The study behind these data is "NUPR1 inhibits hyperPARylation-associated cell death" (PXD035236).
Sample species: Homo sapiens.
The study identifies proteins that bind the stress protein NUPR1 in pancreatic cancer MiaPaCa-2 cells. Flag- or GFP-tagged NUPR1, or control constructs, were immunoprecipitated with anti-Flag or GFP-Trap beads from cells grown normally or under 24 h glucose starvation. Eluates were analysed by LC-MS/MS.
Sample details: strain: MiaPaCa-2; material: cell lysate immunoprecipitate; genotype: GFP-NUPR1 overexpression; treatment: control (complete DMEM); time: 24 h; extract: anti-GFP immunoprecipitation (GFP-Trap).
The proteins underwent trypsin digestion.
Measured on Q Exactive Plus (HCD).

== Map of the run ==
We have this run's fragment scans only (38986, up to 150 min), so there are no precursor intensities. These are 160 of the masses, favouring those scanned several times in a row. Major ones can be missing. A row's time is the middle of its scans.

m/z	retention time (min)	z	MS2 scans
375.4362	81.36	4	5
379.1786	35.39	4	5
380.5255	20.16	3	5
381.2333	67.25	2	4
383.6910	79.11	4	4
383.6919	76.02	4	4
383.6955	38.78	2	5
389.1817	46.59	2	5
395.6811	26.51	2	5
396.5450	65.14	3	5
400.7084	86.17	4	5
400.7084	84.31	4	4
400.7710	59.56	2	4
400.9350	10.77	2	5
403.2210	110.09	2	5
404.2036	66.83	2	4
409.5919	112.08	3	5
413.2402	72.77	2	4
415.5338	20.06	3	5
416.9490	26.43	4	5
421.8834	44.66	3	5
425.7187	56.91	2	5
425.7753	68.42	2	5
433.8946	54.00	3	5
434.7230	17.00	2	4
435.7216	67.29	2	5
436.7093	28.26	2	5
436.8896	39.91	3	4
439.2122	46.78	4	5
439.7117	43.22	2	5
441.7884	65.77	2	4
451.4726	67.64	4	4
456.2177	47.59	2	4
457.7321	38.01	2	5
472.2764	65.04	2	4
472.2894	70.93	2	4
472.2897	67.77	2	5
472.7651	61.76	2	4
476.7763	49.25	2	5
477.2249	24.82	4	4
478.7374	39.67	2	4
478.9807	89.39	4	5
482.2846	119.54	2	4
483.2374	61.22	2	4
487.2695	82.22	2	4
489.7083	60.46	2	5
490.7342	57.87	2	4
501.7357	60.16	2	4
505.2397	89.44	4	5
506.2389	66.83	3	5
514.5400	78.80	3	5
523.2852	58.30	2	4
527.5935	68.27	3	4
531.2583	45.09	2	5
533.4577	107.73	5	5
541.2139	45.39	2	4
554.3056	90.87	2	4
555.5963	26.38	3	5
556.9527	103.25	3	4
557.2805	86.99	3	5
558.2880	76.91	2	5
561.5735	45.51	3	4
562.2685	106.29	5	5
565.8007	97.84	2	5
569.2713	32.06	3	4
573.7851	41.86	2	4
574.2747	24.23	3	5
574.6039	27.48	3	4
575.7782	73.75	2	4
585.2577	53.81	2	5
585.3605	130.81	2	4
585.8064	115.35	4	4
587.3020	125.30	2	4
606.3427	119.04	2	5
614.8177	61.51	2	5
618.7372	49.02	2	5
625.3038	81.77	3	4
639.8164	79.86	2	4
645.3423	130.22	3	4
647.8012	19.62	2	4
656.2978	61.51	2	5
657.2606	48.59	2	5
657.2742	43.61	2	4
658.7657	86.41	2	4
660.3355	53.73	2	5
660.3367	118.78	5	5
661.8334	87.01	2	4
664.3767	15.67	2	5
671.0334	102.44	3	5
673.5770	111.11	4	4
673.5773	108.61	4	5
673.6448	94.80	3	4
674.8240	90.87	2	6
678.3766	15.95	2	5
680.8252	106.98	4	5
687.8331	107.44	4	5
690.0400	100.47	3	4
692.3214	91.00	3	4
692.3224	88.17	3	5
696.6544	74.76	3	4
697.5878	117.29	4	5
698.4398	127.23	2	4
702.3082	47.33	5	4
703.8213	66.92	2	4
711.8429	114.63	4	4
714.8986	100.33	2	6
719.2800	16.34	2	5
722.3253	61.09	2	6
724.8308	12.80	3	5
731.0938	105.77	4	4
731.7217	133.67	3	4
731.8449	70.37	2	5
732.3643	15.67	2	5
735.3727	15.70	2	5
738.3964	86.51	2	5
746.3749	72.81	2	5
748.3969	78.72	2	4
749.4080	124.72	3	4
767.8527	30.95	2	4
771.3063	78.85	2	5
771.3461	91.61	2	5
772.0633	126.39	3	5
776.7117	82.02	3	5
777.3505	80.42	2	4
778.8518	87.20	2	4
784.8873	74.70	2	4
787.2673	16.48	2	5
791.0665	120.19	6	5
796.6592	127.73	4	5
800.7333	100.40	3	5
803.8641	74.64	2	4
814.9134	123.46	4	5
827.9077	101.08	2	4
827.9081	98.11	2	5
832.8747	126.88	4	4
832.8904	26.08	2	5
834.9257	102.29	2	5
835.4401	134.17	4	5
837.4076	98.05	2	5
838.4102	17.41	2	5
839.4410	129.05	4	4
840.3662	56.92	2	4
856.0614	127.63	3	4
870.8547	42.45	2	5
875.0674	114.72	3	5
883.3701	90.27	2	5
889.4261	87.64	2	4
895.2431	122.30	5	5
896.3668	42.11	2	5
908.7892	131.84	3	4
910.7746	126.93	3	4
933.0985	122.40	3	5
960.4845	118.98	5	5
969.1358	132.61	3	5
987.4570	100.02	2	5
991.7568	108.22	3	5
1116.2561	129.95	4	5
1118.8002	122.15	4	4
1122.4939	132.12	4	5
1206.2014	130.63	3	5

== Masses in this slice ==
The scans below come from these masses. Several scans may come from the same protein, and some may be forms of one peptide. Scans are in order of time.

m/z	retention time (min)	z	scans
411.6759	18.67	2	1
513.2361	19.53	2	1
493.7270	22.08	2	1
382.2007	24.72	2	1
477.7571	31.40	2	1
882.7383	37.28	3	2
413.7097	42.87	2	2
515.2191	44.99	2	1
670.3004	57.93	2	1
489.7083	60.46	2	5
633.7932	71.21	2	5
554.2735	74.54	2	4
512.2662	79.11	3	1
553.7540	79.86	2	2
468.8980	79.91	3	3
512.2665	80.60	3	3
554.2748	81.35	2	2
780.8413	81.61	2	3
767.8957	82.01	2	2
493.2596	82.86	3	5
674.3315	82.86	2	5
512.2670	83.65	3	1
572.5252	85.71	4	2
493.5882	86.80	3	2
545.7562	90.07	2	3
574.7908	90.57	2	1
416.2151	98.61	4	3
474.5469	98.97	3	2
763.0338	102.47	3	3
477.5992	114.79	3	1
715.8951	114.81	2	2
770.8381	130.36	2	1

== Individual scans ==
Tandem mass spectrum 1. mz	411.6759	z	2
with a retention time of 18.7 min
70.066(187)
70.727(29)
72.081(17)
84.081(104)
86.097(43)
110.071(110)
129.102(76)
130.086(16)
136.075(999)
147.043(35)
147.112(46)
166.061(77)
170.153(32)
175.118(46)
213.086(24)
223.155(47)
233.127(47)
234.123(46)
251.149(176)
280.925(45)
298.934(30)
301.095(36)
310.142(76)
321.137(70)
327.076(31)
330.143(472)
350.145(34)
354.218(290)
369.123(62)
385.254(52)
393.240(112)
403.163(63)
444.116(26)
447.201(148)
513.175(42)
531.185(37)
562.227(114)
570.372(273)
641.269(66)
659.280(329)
Explained peaks: none made
Matches: unidentified

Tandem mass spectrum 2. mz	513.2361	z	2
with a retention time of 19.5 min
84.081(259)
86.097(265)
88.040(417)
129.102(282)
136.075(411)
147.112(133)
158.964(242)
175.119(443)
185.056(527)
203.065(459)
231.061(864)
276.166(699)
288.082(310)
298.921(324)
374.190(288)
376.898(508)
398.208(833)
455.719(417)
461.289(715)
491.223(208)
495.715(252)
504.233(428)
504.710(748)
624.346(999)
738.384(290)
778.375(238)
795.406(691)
Explained peaks:
| m/z | ion |
|---|---|
| 175.12 | y1 |
| 276.17 | y2 |
| 461.29 | y3 |
| 624.35 | y4 |
| 738.38 | y5 |
| 795.41 | y6 |
| 398.21 | y6^2+ |
| 455.72 | y7^2+ |
| 231.06 | b2 |
| 288.08 | b3 |
| 778.38 | y6-NH3 |
| 88.04 | a1 |
| 203.07 | a2 |
| 504.23 | precursor-H2O^2+ |
| 136.08 | immonium Y |
Matches:
1. DDGNYK(+57.02)TR (confidence 0.90)

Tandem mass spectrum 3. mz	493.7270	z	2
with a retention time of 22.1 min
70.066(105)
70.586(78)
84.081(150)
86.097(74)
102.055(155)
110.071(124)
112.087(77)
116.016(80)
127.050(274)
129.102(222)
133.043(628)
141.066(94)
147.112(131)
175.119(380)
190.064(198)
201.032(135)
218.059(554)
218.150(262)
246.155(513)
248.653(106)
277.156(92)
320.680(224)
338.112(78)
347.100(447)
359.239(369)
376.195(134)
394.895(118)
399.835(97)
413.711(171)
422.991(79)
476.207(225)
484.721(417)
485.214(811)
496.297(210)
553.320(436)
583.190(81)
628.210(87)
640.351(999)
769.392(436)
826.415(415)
Explained peaks:
| m/z | ion |
|---|---|
| 175.12 | y1 |
| 246.16 | y2 |
| 359.24 | y3 |
| 496.30 | y4 |
| 248.65 | y4^2+ |
| 553.32 | y5 |
| 640.35 | y6 |
| 320.68 | y6^2+ |
| 769.39 | y7 |
| 826.42 | y8 |
| 413.71 | y8^2+ |
| 218.06 | b2 |
| 347.10 | b3 |
| 628.21 | b6 |
| 376.20 | y7-H2O^2+ |
| 133.04 | a1 |
| 190.06 | a2 |
| 484.72 | precursor-H2O^2+ |
| 485.21 | precursor-NH3^2+ |
| 86.10 | immonium L/I |
| 102.06 | immonium E |
| 110.07 | immonium H |
| 112.09 | immonium R-NH3 |
Matches:
1. C(+57.02)GESGHLAR (confidence 0.99)

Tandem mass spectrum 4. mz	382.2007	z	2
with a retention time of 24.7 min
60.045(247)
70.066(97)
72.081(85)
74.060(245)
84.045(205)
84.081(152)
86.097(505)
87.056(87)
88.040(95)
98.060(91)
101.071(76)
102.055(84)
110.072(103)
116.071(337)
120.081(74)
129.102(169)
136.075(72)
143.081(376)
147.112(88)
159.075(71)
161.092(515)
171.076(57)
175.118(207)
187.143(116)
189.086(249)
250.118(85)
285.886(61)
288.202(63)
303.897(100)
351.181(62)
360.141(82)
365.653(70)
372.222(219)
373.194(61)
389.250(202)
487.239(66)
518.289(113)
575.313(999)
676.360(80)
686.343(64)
Explained peaks:
| m/z | ion |
|---|---|
| 175.12 | y1 |
| 288.20 | y2 |
| 389.25 | y3 |
| 518.29 | y4 |
| 575.31 | y5 |
| 676.36 | y6 |
| 189.09 | b2 |
| 372.22 | y3-NH3 |
| 171.08 | b2-H2O |
| 60.05 | a1 |
| 161.09 | a2 |
| 373.19 | precursor-H2O^2+ |
| 159.08 | internal TG |
| 74.06 | immonium T |
| 84.05 | immonium E-H2O |
| 86.10 | immonium L/I |
| 102.06 | immonium E |
Matches:
1. STGETIR (confidence 0.99)

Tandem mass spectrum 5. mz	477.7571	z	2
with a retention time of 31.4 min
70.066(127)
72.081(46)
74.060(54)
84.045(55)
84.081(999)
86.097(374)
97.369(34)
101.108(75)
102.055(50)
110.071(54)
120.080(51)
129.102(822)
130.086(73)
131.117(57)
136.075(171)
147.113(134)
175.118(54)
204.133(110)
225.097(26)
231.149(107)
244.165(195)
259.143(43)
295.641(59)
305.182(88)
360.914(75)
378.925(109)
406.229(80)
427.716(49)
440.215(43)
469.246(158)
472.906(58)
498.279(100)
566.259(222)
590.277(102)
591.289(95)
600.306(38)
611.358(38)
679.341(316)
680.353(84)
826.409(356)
Explained peaks:
| m/z | ion |
|---|---|
| 147.11 | y1 |
| 204.13 | y2 |
| 305.18 | y3 |
| 406.23 | y4 |
| 566.26 | y5 |
| 679.34 | y6 |
| 826.41 | y7 |
| 129.10 | y1-H2O |
| 130.09 | y1-NH3 |
| 259.14 | b2-NH3 |
| 101.11 | a1 |
| 469.25 | precursor-NH3^2+ |
| 74.06 | immonium T |
| 84.08 | immonium K-NH3 |
| 86.10 | immonium L/I |
| 120.08 | immonium F |
Matches:
1. KFIC(+57.02)TTGK (confidence 0.99)

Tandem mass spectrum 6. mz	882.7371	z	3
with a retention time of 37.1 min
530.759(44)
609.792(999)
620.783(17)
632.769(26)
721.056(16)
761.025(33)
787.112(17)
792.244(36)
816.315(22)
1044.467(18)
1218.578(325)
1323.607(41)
Explained peaks: none made
Matches: no reliable match

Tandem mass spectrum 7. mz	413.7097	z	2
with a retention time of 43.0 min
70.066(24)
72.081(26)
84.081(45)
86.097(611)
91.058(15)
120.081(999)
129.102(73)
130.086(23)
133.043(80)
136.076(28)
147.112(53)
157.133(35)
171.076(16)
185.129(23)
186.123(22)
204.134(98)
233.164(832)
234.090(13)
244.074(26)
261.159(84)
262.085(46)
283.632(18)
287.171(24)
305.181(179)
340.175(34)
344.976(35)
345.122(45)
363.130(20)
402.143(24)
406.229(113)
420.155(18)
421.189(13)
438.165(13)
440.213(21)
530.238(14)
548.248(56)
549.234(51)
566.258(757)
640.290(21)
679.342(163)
Compared with scan 5, the neutral mass is about 128.09 Da lighter. Shared peaks include scan 5's y1, y2, y3, y4, y5 and y6.
Explained peaks:
| m/z | ion |
|---|---|
| 147.11 | y1 |
| 204.13 | y2 |
| 305.18 | y3 |
| 406.23 | y4 |
| 566.26 | y5 |
| 283.63 | y5^2+ |
| 679.34 | y6 |
| 340.18 | y6^2+ |
| 261.16 | b2 |
| 421.19 | b3 |
| 129.10 | y1-H2O |
| 130.09 | y1-NH3 |
| 186.12 | y2-H2O |
| 287.17 | y3-H2O |
| 548.25 | y5-H2O |
| 549.23 | y5-NH3 |
| 233.16 | a2 |
| 234.09 | internal C(+57.02)T-CO |
| 244.07 | internal C(+57.02)T-H2O |
| 262.09 | internal C(+57.02)T |
| 345.12 | internal C(+57.02)TT-H2O |
| 363.13 | internal C(+57.02)TT |
| 420.16 | internal C(+57.02)TTG |
| 84.08 | immonium K-NH3 |
| 86.10 | immonium L/I |
| 120.08 | immonium F |
| 133.04 | immonium C(cam) |
Matches:
1. FIC(+57.02)TTGK (confidence 0.99)

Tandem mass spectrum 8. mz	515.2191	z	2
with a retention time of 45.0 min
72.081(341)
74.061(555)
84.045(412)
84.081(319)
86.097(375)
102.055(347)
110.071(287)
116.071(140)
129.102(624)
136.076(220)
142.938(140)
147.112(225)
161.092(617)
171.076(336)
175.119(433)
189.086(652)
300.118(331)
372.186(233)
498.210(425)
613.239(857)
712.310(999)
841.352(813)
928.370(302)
Explained peaks:
| m/z | ion |
|---|---|
| 175.12 | y1 |
| 498.21 | y3 |
| 613.24 | y4 |
| 712.31 | y5 |
| 841.35 | y6 |
| 928.37 | y7 |
| 189.09 | b2 |
| 171.08 | b2-H2O |
| 300.12 | b3-H2O |
| 74.06 | a1 |
| 161.09 | a2 |
| 72.08 | immonium V |
| 84.05 | immonium E-H2O |
| 102.06 | immonium E |
| 136.08 | immonium Y |
Matches:
1. TSEVN(+0.98)C(+57.02)YR (confidence 0.99)

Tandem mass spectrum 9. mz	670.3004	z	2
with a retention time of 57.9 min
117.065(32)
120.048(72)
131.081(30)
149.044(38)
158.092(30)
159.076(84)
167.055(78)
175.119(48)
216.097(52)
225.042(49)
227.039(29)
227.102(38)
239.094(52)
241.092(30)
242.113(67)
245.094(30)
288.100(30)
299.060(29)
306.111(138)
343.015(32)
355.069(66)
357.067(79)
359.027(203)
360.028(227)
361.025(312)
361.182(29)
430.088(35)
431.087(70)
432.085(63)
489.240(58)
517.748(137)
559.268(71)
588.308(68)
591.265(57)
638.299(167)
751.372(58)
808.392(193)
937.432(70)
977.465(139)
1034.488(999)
Explained peaks:
| m/z | ion |
|---|---|
| 175.12 | y1 |
| 361.18 | y2 |
| 489.24 | y3 |
| 588.31 | y4 |
| 751.37 | y5 |
| 808.39 | y6 |
| 937.43 | y7 |
| 1034.49 | y8 |
| 517.75 | y8^2+ |
| 591.27 | y9^2+ |
| 159.08 | b2 |
| 306.11 | b3 |
| 158.09 | y1-NH3 |
| 559.27 | y9-CH4SO^2+ |
| 242.11 | b3-CH4SO |
| 288.10 | b3-H2O |
| 131.08 | a2 |
| 638.30 | precursor-CH4SO^2+ |
| 227.10 | internal PE |
| 245.09 | internal M(+15.99)P |
Matches:
1. SAM(+15.99)PEGYVQE(+57.02)R (confidence 0.90)

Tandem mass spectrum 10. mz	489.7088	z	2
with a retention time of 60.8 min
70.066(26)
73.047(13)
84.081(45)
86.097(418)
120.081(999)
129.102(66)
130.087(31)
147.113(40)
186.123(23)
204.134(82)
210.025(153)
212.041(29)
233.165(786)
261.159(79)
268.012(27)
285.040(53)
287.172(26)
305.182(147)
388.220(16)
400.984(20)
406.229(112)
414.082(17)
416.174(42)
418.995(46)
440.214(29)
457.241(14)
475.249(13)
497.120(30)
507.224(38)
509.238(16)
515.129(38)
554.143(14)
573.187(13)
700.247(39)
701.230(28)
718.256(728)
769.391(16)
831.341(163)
Explained peaks:
| m/z | ion |
|---|---|
| 147.11 | y1 |
| 831.34 | y7 |
| 416.17 | y7^2+ |
| 718.26 | b6 |
| 129.10 | y1-H2O |
| 130.09 | y1-NH3 |
| 700.25 | b6-H2O |
| 84.08 | immonium K-NH3 |
| 120.08 | immonium F |
Matches:
1. FC(+57.02)EHSGNK (confidence 0.90)

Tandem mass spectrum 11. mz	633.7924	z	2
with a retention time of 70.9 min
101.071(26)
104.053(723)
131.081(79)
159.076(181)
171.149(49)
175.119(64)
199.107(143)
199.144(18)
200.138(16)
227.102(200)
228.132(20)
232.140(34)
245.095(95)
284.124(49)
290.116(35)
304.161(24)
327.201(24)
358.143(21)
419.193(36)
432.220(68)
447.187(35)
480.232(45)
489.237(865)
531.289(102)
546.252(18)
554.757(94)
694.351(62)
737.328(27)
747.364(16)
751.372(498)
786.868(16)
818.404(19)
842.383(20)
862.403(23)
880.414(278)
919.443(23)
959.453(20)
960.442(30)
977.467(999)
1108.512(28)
Relative to scan 9, this peptide measures about 73.02 Da lighter. Recurring here: scan 9's b2 and y1. Shifted by that mass, divided by the ion's charge: scan 9's y9^2+ to 554.76.
Explained peaks:
| m/z | ion |
|---|---|
| 175.12 | y1 |
| 304.16 | y2 |
| 432.22 | y3 |
| 531.29 | y4 |
| 694.35 | y5 |
| 751.37 | y6 |
| 880.41 | y7 |
| 977.47 | y8 |
| 489.24 | y8^2+ |
| 1108.51 | y9 |
| 554.76 | y9^2+ |
| 159.08 | b2 |
| 290.12 | b3 |
| 862.40 | y7-H2O |
| 959.45 | y8-H2O |
| 960.44 | y8-NH3 |
| 480.23 | y8-H2O^2+ |
| 131.08 | a2 |
| 199.11 | internal PE-CO |
| 200.14 | internal VQ-CO |
| 227.10 | internal PE |
| 228.13 | internal VQ |
| 284.12 | internal PEG |
| 358.14 | internal MPE |
| 447.19 | internal PEGY |
| 546.25 | internal PEGYV |
| 101.07 | immonium Q |
| 104.05 | immonium M |
Matches:
1. SAMPEGYVQER (confidence 0.99)

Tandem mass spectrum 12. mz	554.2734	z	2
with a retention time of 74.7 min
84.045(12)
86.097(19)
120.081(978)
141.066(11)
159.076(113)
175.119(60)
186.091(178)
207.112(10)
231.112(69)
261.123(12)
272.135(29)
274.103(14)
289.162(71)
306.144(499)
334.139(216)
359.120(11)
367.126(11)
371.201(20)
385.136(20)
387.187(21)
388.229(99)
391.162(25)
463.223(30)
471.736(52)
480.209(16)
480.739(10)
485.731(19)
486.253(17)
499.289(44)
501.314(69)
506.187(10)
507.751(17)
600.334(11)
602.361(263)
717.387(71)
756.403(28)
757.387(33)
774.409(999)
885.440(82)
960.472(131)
Explained peaks:
| m/z | ion |
|---|---|
| 175.12 | y1 |
| 289.16 | y2 |
| 388.23 | y3 |
| 501.31 | y4 |
| 602.36 | y5 |
| 717.39 | y6 |
| 774.41 | y7 |
| 960.47 | y8 |
| 480.74 | y8^2+ |
| 334.14 | b2 |
| 391.16 | b3 |
| 506.19 | b4 |
| 272.14 | y2-NH3 |
| 371.20 | y3-NH3 |
| 756.40 | y7-H2O |
| 757.39 | y7-NH3 |
| 471.74 | y8-H2O^2+ |
| 306.14 | a2 |
| 274.10 | internal GDT |
| 359.12 | internal E(+57.02)GD |
| 387.19 | internal GDTL |
| 86.10 | immonium L/I |
| 120.08 | immonium F |
Matches:
1. FE(+57.02)GDTLVNR (confidence 0.90)

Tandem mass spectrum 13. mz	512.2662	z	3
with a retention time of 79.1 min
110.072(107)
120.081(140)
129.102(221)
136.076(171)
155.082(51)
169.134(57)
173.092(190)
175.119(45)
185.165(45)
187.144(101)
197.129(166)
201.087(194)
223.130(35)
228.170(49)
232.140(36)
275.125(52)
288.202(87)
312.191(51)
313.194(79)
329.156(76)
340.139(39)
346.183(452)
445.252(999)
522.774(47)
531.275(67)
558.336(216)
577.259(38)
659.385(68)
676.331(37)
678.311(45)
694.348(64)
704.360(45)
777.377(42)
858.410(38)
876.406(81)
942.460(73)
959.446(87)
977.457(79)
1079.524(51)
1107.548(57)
Explained peaks: none made
Matches: unassigned

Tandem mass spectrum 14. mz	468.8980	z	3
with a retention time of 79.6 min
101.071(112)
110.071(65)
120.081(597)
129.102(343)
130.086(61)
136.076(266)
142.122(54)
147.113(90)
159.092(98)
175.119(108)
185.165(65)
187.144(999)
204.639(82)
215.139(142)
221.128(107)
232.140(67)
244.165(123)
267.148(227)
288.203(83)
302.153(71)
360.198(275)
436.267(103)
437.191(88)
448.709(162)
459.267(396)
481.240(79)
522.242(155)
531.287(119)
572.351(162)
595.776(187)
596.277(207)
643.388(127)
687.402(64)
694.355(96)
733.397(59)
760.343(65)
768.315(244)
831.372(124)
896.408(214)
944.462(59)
Explained peaks:
| m/z | ion |
|---|---|
| 147.11 | y1 |
| 481.24 | y4 |
| 768.32 | y6 |
| 896.41 | y7 |
| 448.71 | y7^2+ |
| 522.24 | y8^2+ |
| 595.78 | y9^2+ |
| 215.14 | b2 |
| 129.10 | y1-H2O |
| 130.09 | y1-NH3 |
| 187.14 | a2 |
| 120.08 | immonium F |
| 136.08 | immonium Y |
| 596.28 | y9^2+ isotope |
Matches:
1. TIFFKD(+57.02)DGNYK (confidence 0.65)
2. TIFFKDD(+57.02)GNYK (confidence 0.10)
Too few site-determining ions to place the modification firmly.

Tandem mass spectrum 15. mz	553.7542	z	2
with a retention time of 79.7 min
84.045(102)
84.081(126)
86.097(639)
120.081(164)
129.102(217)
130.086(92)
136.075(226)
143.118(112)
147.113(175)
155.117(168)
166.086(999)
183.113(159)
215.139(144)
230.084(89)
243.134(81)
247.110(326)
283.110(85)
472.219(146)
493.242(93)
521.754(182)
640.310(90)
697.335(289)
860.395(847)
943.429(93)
Explained peaks:
| m/z | ion |
|---|---|
| 147.11 | y1 |
| 493.24 | y4 |
| 640.31 | y5 |
| 697.34 | y6 |
| 860.40 | y7 |
| 247.11 | b2 |
| 129.10 | y1-H2O |
| 130.09 | y1-NH3 |
| 943.43 | y8-CH4SO |
| 183.11 | b2-CH4SO |
| 521.75 | precursor-CH4SO^2+ |
| 84.08 | immonium K-NH3 |
| 120.08 | immonium F |
| 136.08 | immonium Y |
Matches:
1. VM(+15.99)YGFC(+57.02)SVK (confidence 0.99)

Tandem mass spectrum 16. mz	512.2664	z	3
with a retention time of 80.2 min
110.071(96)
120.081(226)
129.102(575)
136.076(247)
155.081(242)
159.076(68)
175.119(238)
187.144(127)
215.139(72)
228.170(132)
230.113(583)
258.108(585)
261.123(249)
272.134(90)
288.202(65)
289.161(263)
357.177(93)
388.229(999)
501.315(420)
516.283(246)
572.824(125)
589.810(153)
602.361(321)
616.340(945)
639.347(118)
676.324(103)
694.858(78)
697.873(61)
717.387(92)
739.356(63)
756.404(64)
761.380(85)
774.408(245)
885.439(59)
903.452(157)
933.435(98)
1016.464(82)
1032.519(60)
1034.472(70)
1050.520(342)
Explained peaks:
| m/z | ion |
|---|---|
| 175.12 | y1 |
| 289.16 | y2 |
| 388.23 | y3 |
| 501.32 | y4 |
| 602.36 | y5 |
| 717.39 | y6 |
| 774.41 | y7 |
| 903.45 | y8 |
| 1050.52 | y9 |
| 589.81 | y10^2+ |
| 639.35 | y11^2+ |
| 258.11 | b2 |
| 357.18 | b3 |
| 761.38 | b6 |
| 933.44 | b8 |
| 1034.47 | b9 |
| 272.13 | y2-NH3 |
| 756.40 | y7-H2O |
| 885.44 | y8-H2O |
| 694.86 | y12-H2O^2+ |
| 1016.46 | b9-H2O |
| 230.11 | a2 |
| 187.14 | internal TL-CO |
| 215.14 | internal TL |
| 228.17 | internal VK |
| 120.08 | immonium F |
Matches:
1. (+57.02)-AEVKFEGDTLVNR (confidence 0.45)
2. AE(+57.02)VKFEGDTLVNR (confidence 0.30)
Too few site-determining ions to place the modification firmly.

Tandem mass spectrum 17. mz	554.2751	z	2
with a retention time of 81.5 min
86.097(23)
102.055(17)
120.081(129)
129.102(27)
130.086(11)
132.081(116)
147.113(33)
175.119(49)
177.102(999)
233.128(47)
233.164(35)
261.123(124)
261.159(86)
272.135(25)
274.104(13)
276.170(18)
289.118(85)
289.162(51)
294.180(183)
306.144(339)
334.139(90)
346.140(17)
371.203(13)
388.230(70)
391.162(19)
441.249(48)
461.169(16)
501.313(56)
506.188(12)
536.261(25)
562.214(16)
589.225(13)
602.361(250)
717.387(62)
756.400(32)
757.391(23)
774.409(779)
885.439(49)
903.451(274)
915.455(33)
Same precursor as scan 12, but 7 min later. A modification may sit on another residue here, which would move the fragments between the two sites. Shared peaks include that scan's b4, y1, y2, y3, y4, y5, y6 and y7.
Explained peaks:
| m/z | ion |
|---|---|
| 175.12 | y1 |
| 289.16 | y2 |
| 388.23 | y3 |
| 501.31 | y4 |
| 602.36 | y5 |
| 717.39 | y6 |
| 774.41 | y7 |
| 903.45 | y8 |
| 334.14 | b2 |
| 391.16 | b3 |
| 506.19 | b4 |
| 272.14 | y2-NH3 |
| 371.20 | y3-NH3 |
| 756.40 | y7-H2O |
| 885.44 | y8-H2O |
| 589.23 | b5-H2O |
| 177.10 | a1 |
| 306.14 | a2 |
| 274.10 | internal GDT |
| 86.10 | immonium L/I |
| 102.06 | immonium E |
| 120.08 | immonium F |
Matches:
1. (+57.02)-FEGDTLVNR (confidence 0.85)

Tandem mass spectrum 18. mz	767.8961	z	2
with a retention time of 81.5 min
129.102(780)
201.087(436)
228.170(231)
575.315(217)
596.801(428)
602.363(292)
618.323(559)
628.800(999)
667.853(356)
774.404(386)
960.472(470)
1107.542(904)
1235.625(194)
Compared with scan 12, the neutral mass is about 427.25 Da heavier. Recurring here: that scan's y5, y7 and y8.
Explained peaks:
| m/z | ion |
|---|---|
| 602.36 | y5 |
| 774.40 | y7 |
| 960.47 | y8 |
| 1107.54 | y9 |
| 1235.63 | y10 |
| 618.32 | y10^2+ |
| 667.85 | y11^2+ |
| 201.09 | b2 |
| 575.32 | b5 |
| 228.17 | internal VK |
Matches:
1. AEVKFE(+57.02)GDTLVNR (confidence 0.75)

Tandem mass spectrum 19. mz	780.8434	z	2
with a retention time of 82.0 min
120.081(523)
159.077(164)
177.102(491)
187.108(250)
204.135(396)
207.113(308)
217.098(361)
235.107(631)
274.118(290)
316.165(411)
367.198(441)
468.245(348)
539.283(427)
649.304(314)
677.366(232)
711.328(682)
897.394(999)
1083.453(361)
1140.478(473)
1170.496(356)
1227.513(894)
Explained peaks:
| m/z | ion |
|---|---|
| 204.14 | y2 |
| 367.20 | y3 |
| 468.25 | y4 |
| 539.28 | y5 |
| 711.33 | y7 |
| 897.39 | y9 |
| 1083.45 | y10 |
| 1140.48 | y11 |
| 1227.51 | y12 |
| 235.11 | b2 |
| 187.11 | y2-NH3 |
| 217.10 | b2-H2O |
| 316.17 | b3-H2O |
| 207.11 | a2 |
| 120.08 | immonium F |
Matches:
1. FSVSGE(+57.02)GEGDATYGK (confidence 0.70)

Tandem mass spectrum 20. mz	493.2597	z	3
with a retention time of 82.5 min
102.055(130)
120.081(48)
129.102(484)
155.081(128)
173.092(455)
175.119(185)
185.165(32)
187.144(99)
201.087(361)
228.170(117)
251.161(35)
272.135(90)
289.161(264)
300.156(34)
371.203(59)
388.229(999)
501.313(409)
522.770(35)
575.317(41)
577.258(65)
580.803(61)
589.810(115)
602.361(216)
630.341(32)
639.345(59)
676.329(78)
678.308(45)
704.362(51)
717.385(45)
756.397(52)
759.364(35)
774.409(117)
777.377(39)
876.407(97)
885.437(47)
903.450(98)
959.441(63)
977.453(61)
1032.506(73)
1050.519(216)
Against scan 17, this peptide measures about 370.22 Da heavier. Recurring here: scan 17's y1, y2, y3, y4, y5, y6, y7 and y8. Moved by the same mass: that scan's b2 to 704.36 (b6 here), b4 to 876.41 (b8 here).
Explained peaks:
| m/z | ion |
|---|---|
| 175.12 | y1 |
| 289.16 | y2 |
| 388.23 | y3 |
| 501.31 | y4 |
| 251.16 | y4^2+ |
| 602.36 | y5 |
| 717.39 | y6 |
| 774.41 | y7 |
| 903.45 | y8 |
| 1050.52 | y9 |
| 589.81 | y10^2+ |
| 639.35 | y11^2+ |
| 201.09 | b2 |
| 300.16 | b3 |
| 575.32 | b5 |
| 704.36 | b6 |
| 876.41 | b8 |
| 977.45 | b9 |
| 272.14 | y2-NH3 |
| 371.20 | y3-NH3 |
| 756.40 | y7-H2O |
| 885.44 | y8-H2O |
| 1032.51 | y9-H2O |
| 580.80 | y10-H2O^2+ |
| 630.34 | y11-H2O^2+ |
| 959.44 | b9-H2O |
| 173.09 | a2 |
| 228.17 | internal VK |
| 102.06 | immonium E |
| 120.08 | immonium F |
Matches:
1. AEVKFEGDTLVNR (confidence 0.99)

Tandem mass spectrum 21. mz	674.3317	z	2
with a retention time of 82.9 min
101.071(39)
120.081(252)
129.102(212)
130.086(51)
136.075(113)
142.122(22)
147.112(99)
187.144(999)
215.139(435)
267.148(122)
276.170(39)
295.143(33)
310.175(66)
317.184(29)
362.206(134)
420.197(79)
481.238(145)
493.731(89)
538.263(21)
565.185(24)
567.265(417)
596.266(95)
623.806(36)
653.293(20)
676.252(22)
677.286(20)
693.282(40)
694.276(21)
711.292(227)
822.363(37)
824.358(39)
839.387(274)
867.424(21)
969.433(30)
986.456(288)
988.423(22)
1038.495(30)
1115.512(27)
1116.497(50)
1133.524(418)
Explained peaks:
| m/z | ion |
|---|---|
| 147.11 | y1 |
| 310.18 | y2 |
| 481.24 | y4 |
| 596.27 | y5 |
| 711.29 | y6 |
| 839.39 | y7 |
| 420.20 | y7^2+ |
| 986.46 | y8 |
| 493.73 | y8^2+ |
| 1133.52 | y9 |
| 567.27 | y9^2+ |
| 623.81 | y10^2+ |
| 215.14 | b2 |
| 362.21 | b3 |
| 867.42 | b7 |
| 1038.50 | b9 |
| 129.10 | y1-H2O |
| 130.09 | y1-NH3 |
| 693.28 | y6-H2O |
| 822.36 | y7-NH3 |
| 969.43 | y8-NH3 |
| 1115.51 | y9-H2O |
| 1116.50 | y9-NH3 |
| 187.14 | a2 |
| 267.15 | internal FF-CO |
| 276.17 | internal FK |
| 295.14 | internal FF |
| 538.26 | internal FFKD |
| 120.08 | immonium F |
| 136.08 | immonium Y |
Matches:
1. TIFFKDDGNYK (confidence 0.99)

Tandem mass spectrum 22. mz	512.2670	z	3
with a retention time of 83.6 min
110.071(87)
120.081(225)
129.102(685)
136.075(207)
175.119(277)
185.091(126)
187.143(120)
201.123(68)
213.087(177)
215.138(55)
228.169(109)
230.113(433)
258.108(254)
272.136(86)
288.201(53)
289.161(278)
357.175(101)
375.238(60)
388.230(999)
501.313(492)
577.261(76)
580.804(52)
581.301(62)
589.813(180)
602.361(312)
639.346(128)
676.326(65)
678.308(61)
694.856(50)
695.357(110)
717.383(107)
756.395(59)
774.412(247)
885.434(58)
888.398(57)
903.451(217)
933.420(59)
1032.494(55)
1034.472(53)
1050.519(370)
Compared with scan 20, this peptide measures about 57.02 Da heavier. The peaks in common include that scan's y4, y5, y6, y7, y8, y9, y10^2+ and y11^2+. Moved by the same mass: scan 20's b2 to 258.11, b3 to 357.18, b9 to 1034.47.
Explained peaks:
| m/z | ion |
|---|---|
| 175.12 | y1 |
| 289.16 | y2 |
| 388.23 | y3 |
| 501.31 | y4 |
| 602.36 | y5 |
| 717.38 | y6 |
| 774.41 | y7 |
| 903.45 | y8 |
| 1050.52 | y9 |
| 589.81 | y10^2+ |
| 639.35 | y11^2+ |
| 258.11 | b2 |
| 357.18 | b3 |
| 1034.47 | b9 |
| 272.14 | y2-NH3 |
| 756.40 | y7-H2O |
| 885.43 | y8-H2O |
| 580.80 | y10-H2O^2+ |
| 581.30 | y10-NH3^2+ |
| 694.86 | y12-H2O^2+ |
| 695.36 | y12-NH3^2+ |
| 230.11 | a2 |
| 187.14 | internal TL-CO |
| 215.14 | internal TL |
| 228.17 | internal VK |
| 375.24 | internal VKF |
| 120.08 | immonium F |
Matches:
1. (+57.02)-AEVKFEGDTLVNR (confidence 0.50)
2. AE(+57.02)VKFEGDTLVNR (confidence 0.20)
Too few site-determining ions to place the modification firmly.

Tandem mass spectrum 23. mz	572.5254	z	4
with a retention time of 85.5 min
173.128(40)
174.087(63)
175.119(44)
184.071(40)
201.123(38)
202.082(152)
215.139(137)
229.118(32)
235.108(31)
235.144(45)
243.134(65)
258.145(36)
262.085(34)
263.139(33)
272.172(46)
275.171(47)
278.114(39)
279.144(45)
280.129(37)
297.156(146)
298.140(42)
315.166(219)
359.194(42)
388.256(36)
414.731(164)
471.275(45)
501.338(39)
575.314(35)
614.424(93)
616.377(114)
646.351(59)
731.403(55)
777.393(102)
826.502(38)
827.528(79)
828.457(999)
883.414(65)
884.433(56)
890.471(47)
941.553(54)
Explained peaks:
| m/z | ion |
|---|---|
| 275.17 | y2 |
| 575.31 | y4 |
| 646.35 | y5 |
| 777.39 | y6 |
| 890.47 | y7 |
| 884.43 | y14^2+ |
| 243.13 | b2 |
| 258.15 | y2-NH3 |
| 315.17 | y5-NH3^2+ |
| 215.14 | a2 |
Matches:
1. LEYNYNSHNVYIMAD(+57.02)KQK (confidence 0.25)
2. LEYNYNSHNVYIMADK(+57.02)QK (confidence 0.15)
Too few site-determining ions to place the modification firmly.

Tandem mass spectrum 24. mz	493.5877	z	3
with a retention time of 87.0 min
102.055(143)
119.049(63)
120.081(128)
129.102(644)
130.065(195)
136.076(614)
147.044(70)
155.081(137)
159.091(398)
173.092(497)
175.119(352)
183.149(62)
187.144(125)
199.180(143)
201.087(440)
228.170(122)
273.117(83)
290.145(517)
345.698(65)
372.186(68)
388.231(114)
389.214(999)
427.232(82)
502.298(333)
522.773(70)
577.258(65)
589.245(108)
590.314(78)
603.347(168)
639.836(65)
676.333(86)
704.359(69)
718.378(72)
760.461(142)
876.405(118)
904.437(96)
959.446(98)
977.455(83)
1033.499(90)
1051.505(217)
Against scan 20, this peptide measures about 0.98 Da heavier. The peaks in common include scan 20's b2, b6, b8, b9 and y1. Shifted by that mass: that scan's y2 to 290.15, y3 to 389.21, y4 to 502.30, y5 to 603.35, y6 to 718.38.
Explained peaks:
| m/z | ion |
|---|---|
| 175.12 | y1 |
| 290.15 | y2 |
| 389.21 | y3 |
| 502.30 | y4 |
| 603.35 | y5 |
| 718.38 | y6 |
| 904.44 | y8 |
| 1051.51 | y9 |
| 639.84 | y11^2+ |
| 201.09 | b2 |
| 704.36 | b6 |
| 876.41 | b8 |
| 977.46 | b9 |
| 273.12 | y2-NH3 |
| 372.19 | y3-NH3 |
| 1033.50 | y9-H2O |
| 959.45 | b9-H2O |
| 173.09 | a2 |
| 228.17 | internal VK |
| 102.06 | immonium E |
| 120.08 | immonium F |
Matches:
1. AEVKFEGDTLVN(+0.98)R (confidence 0.99)

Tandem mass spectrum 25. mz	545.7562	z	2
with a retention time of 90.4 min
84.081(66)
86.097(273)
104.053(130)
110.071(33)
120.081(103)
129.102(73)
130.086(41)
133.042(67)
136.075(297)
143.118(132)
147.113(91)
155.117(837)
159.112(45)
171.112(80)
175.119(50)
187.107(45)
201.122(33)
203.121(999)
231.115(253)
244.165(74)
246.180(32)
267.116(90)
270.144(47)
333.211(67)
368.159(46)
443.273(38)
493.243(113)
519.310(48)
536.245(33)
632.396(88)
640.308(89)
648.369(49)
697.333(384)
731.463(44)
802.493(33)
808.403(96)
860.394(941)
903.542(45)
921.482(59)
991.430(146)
Relative to scan 15, the neutral mass is about 16.00 Da lighter. The peaks in common include scan 15's y1, y4, y5, y6 and y7. Shifted by that mass: scan 15's b2 to 231.12.
Explained peaks:
| m/z | ion |
|---|---|
| 147.11 | y1 |
| 246.18 | y2 |
| 333.21 | y3 |
| 493.24 | y4 |
| 640.31 | y5 |
| 697.33 | y6 |
| 860.39 | y7 |
| 991.43 | y8 |
| 231.12 | b2 |
| 129.10 | y1-H2O |
| 130.09 | y1-NH3 |
| 203.12 | a2 |
| 159.11 | internal SV-CO |
| 187.11 | internal SV |
| 368.16 | internal YGF |
| 84.08 | immonium K-NH3 |
| 104.05 | immonium M |
| 120.08 | immonium F |
| 133.04 | immonium C(cam) |
| 136.08 | immonium Y |
Matches:
1. VMYGFC(+57.02)SVK (confidence 0.99)

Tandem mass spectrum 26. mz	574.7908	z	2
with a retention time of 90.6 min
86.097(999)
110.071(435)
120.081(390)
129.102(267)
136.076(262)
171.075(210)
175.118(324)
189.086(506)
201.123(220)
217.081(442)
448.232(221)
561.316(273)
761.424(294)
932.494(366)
Explained peaks:
| m/z | ion |
|---|---|
| 175.12 | y1 |
| 448.23 | y3 |
| 561.32 | y4 |
| 932.49 | y8 |
| 217.08 | b2 |
| 189.09 | a2 |
| 201.12 | internal SL |
| 86.10 | immonium L/I |
Matches:
1. SEGNSLIC(+57.02)LR (confidence 0.99)

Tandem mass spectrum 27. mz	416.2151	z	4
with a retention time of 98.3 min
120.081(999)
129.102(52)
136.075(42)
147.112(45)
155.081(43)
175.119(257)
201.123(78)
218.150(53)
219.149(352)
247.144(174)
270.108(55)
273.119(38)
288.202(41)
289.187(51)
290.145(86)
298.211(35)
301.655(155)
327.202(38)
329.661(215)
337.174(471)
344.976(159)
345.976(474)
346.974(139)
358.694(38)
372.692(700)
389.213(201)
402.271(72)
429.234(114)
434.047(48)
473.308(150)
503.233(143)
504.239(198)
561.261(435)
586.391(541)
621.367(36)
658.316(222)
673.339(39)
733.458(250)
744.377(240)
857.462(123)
Explained peaks:
| m/z | ion |
|---|---|
| 175.12 | y1 |
| 290.15 | y2 |
| 389.21 | y3 |
| 504.24 | y4 |
| 561.26 | y5 |
| 658.32 | y6 |
| 329.66 | y6^2+ |
| 503.23 | b4 |
| 301.66 | b5^2+ |
| 673.34 | b6 |
| 337.17 | b6^2+ |
| 744.38 | b7 |
| 372.69 | b7^2+ |
| 857.46 | b8 |
| 429.23 | b8^2+ |
| 273.12 | y2-NH3 |
| 155.08 | internal PG |
| 270.11 | internal PGD |
| 120.08 | immonium F |
Matches:
1. HLDHVAALFPGDVDR (confidence 0.99)

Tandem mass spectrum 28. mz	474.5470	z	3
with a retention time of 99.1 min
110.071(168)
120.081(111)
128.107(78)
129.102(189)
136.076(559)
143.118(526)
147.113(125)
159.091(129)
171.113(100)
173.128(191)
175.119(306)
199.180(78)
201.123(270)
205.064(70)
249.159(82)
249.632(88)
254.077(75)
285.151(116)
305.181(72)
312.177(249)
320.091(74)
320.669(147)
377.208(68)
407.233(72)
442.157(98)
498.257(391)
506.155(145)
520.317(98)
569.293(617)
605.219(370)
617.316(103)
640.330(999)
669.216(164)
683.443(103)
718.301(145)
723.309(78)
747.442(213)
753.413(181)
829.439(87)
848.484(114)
Explained peaks:
| m/z | ion |
|---|---|
| 175.12 | y1 |
| 312.18 | y2 |
| 498.26 | y3 |
| 249.63 | y3^2+ |
| 569.29 | y4 |
| 285.15 | y4^2+ |
| 640.33 | y5 |
| 320.67 | y5^2+ |
| 753.41 | y6 |
| 377.21 | y6^2+ |
| 205.06 | b2 |
| 320.09 | b3 |
| 506.16 | b5 |
| 669.22 | b6 |
| 442.16 | b5-CH4SO |
| 605.22 | b6-CH4SO |
| 718.30 | b7-CH4SO |
| 110.07 | immonium H |
| 136.08 | immonium Y |
| 159.09 | immonium W |
Matches:
1. M(+15.99)GDADYLAAWHR (confidence 0.99)

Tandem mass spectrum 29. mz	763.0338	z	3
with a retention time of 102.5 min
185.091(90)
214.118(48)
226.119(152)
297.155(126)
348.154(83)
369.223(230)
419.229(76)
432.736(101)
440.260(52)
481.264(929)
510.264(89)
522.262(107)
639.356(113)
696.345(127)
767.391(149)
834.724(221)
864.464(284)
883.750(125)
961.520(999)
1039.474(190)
Explained peaks:
| m/z | ion |
|---|---|
| 369.22 | y3 |
| 440.26 | y4 |
| 639.36 | y6 |
| 864.46 | y8 |
| 432.74 | y8^2+ |
| 961.52 | y9 |
| 481.26 | y9^2+ |
| 214.12 | b3 |
| 510.26 | b6 |
| 696.35 | b7 |
| 226.12 | internal PQ |
| 297.16 | internal APQ |
| 522.26 | internal PPQAQ |
Matches:
1. AAAPQAWAGPM(+15.99)EEPPQAQAPPR (confidence 0.90)

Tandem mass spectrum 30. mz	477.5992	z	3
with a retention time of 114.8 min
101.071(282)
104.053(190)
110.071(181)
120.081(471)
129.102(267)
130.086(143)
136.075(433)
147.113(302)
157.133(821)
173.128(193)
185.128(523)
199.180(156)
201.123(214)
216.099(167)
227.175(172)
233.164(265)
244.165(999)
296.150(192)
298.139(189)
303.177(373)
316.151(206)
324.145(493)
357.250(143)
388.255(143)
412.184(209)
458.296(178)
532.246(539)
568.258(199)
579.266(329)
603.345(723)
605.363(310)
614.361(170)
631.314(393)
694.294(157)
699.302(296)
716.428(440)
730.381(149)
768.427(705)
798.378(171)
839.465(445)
Explained peaks:
| m/z | ion |
|---|---|
| 147.11 | y1 |
| 388.26 | y3 |
| 603.35 | y5 |
| 716.43 | y6 |
| 316.15 | b3 |
| 129.10 | y1-H2O |
| 130.09 | y1-NH3 |
| 298.14 | b3-H2O |
| 201.12 | a2 |
| 101.07 | immonium Q |
Matches:
1. IDSLSAQLSQLQK (confidence 0.90)

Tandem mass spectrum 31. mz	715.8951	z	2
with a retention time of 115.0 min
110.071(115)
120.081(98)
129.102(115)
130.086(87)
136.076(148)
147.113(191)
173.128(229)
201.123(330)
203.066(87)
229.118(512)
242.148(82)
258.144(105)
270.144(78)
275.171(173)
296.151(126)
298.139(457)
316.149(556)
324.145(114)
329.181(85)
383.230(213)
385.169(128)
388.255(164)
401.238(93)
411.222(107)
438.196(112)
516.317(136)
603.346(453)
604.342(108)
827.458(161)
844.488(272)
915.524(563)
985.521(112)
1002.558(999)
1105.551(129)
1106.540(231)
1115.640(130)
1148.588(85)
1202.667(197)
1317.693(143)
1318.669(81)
Same neutral mass as scan 30, at another charge and at about the same time. Recurring here: scan 30's b3, y1, y3 and y5.
Explained peaks:
| m/z | ion |
|---|---|
| 147.11 | y1 |
| 275.17 | y2 |
| 388.26 | y3 |
| 516.32 | y4 |
| 603.35 | y5 |
| 844.49 | y7 |
| 915.52 | y8 |
| 1002.56 | y9 |
| 1115.64 | y10 |
| 1202.67 | y11 |
| 1317.69 | y12 |
| 229.12 | b2 |
| 316.15 | b3 |
| 129.10 | y1-H2O |
| 130.09 | y1-NH3 |
| 258.14 | y2-NH3 |
| 827.46 | y7-NH3 |
| 985.52 | y9-NH3 |
| 298.14 | b3-H2O |
| 411.22 | b4-H2O |
| 201.12 | a2 |
| 203.07 | internal DS |
| 242.15 | internal QL |
| 329.18 | internal QLS |
Matches:
1. IDSLSAQLSQLQK (confidence 0.99)

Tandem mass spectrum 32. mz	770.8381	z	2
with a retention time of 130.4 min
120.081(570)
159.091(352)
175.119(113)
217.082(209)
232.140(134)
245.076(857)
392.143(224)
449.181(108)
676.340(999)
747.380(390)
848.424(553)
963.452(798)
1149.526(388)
Explained peaks:
| m/z | ion |
|---|---|
| 175.12 | y1 |
| 232.14 | y2 |
| 676.34 | y6 |
| 747.38 | y7 |
| 848.42 | y8 |
| 963.45 | y9 |
| 1149.53 | y10 |
| 245.08 | b2 |
| 392.14 | b3 |
| 217.08 | a2 |
| 449.18 | internal FWD |
| 120.08 | immonium F |
| 159.09 | immonium W |
Matches:
1. DEFWDTAPAFEGR (confidence 0.99)

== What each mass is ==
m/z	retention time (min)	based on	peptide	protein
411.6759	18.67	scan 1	unlabelled	-
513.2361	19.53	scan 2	DDGNYK(+57.02)TR	GFP
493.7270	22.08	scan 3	C(+57.02)GESGHLAR	CNBP
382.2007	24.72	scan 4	STGETIR	TCP1
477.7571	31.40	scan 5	KFIC(+57.02)TTGK	GFP
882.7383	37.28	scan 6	unlabelled	-
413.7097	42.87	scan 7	FIC(+57.02)TTGK	GFP
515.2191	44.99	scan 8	TSEVN(+0.98)C(+57.02)YR	CNBP
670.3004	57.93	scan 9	SAM(+15.99)PEGYVQE(+57.02)R	GFP
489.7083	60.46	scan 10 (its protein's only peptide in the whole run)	FC(+57.02)EHSGNK	RGS22 (rests on one peptide)
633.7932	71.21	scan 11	SAMPEGYVQER	GFP
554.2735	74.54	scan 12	FE(+57.02)GDTLVNR	GFP
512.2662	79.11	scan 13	unlabelled	-
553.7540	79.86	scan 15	VM(+15.99)YGFC(+57.02)SVK	DBN1
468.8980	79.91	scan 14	TIFFKD(+57.02)DGNYK (uncertain)	GFP, if the peptide is right
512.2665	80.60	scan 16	(+57.02)-AEVKFEGDTLVNR (only a guess)	GFP, if the peptide is right
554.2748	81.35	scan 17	(+57.02)-FEGDTLVNR	GFP
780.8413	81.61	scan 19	FSVSGE(+57.02)GEGDATYGK (uncertain)	GFP, if the peptide is right
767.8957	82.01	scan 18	AEVKFE(+57.02)GDTLVNR (uncertain)	GFP, if the peptide is right
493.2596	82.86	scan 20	AEVKFEGDTLVNR	GFP
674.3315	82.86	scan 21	TIFFKDDGNYK	GFP
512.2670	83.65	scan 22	(+57.02)-AEVKFEGDTLVNR (uncertain)	GFP, if the peptide is right
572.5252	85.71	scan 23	LEYNYNSHNVYIMAD(+57.02)KQK (only a guess)	GFP, if the peptide is right
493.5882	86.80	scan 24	AEVKFEGDTLVN(+0.98)R	GFP
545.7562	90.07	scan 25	VMYGFC(+57.02)SVK	DBN1
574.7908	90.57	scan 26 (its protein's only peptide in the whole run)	SEGNSLIC(+57.02)LR	WDCP (rests on one peptide)
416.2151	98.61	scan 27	HLDHVAALFPGDVDR	PYGB
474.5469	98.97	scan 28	M(+15.99)GDADYLAAWHR	HDAC6
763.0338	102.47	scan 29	AAAPQAWAGPM(+15.99)EEPPQAQAPPR	DBN1
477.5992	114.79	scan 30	IDSLSAQLSQLQK	LMNA
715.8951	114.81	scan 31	IDSLSAQLSQLQK	LMNA
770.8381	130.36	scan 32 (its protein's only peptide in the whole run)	DEFWDTAPAFEGR	UBTD1 (or a close relative) (rests on one peptide)

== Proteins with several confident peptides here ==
- Scans 2, 5, 7, 9, 11, 12, 17, 20, 21 and 24: 7 peptides of Green fluorescent protein (GFP, P42212, Aequorea victoria). These scans cover residues 45-52 and 86-122 of its 238 residues. Scans 14, 16, 18, 19, 22 and 23 may belong here too.
- Scans 3 and 8: 2 peptides of CCHC-type zinc finger nucleic acid binding protein (CNBP, P62633). These scans cover residues 153-169 of its 177 residues.
- Scans 15, 25 and 29: 2 peptides of Drebrin (DBN1, Q16643). These scans cover residues 63-71 and 391-412 of its 649 residues.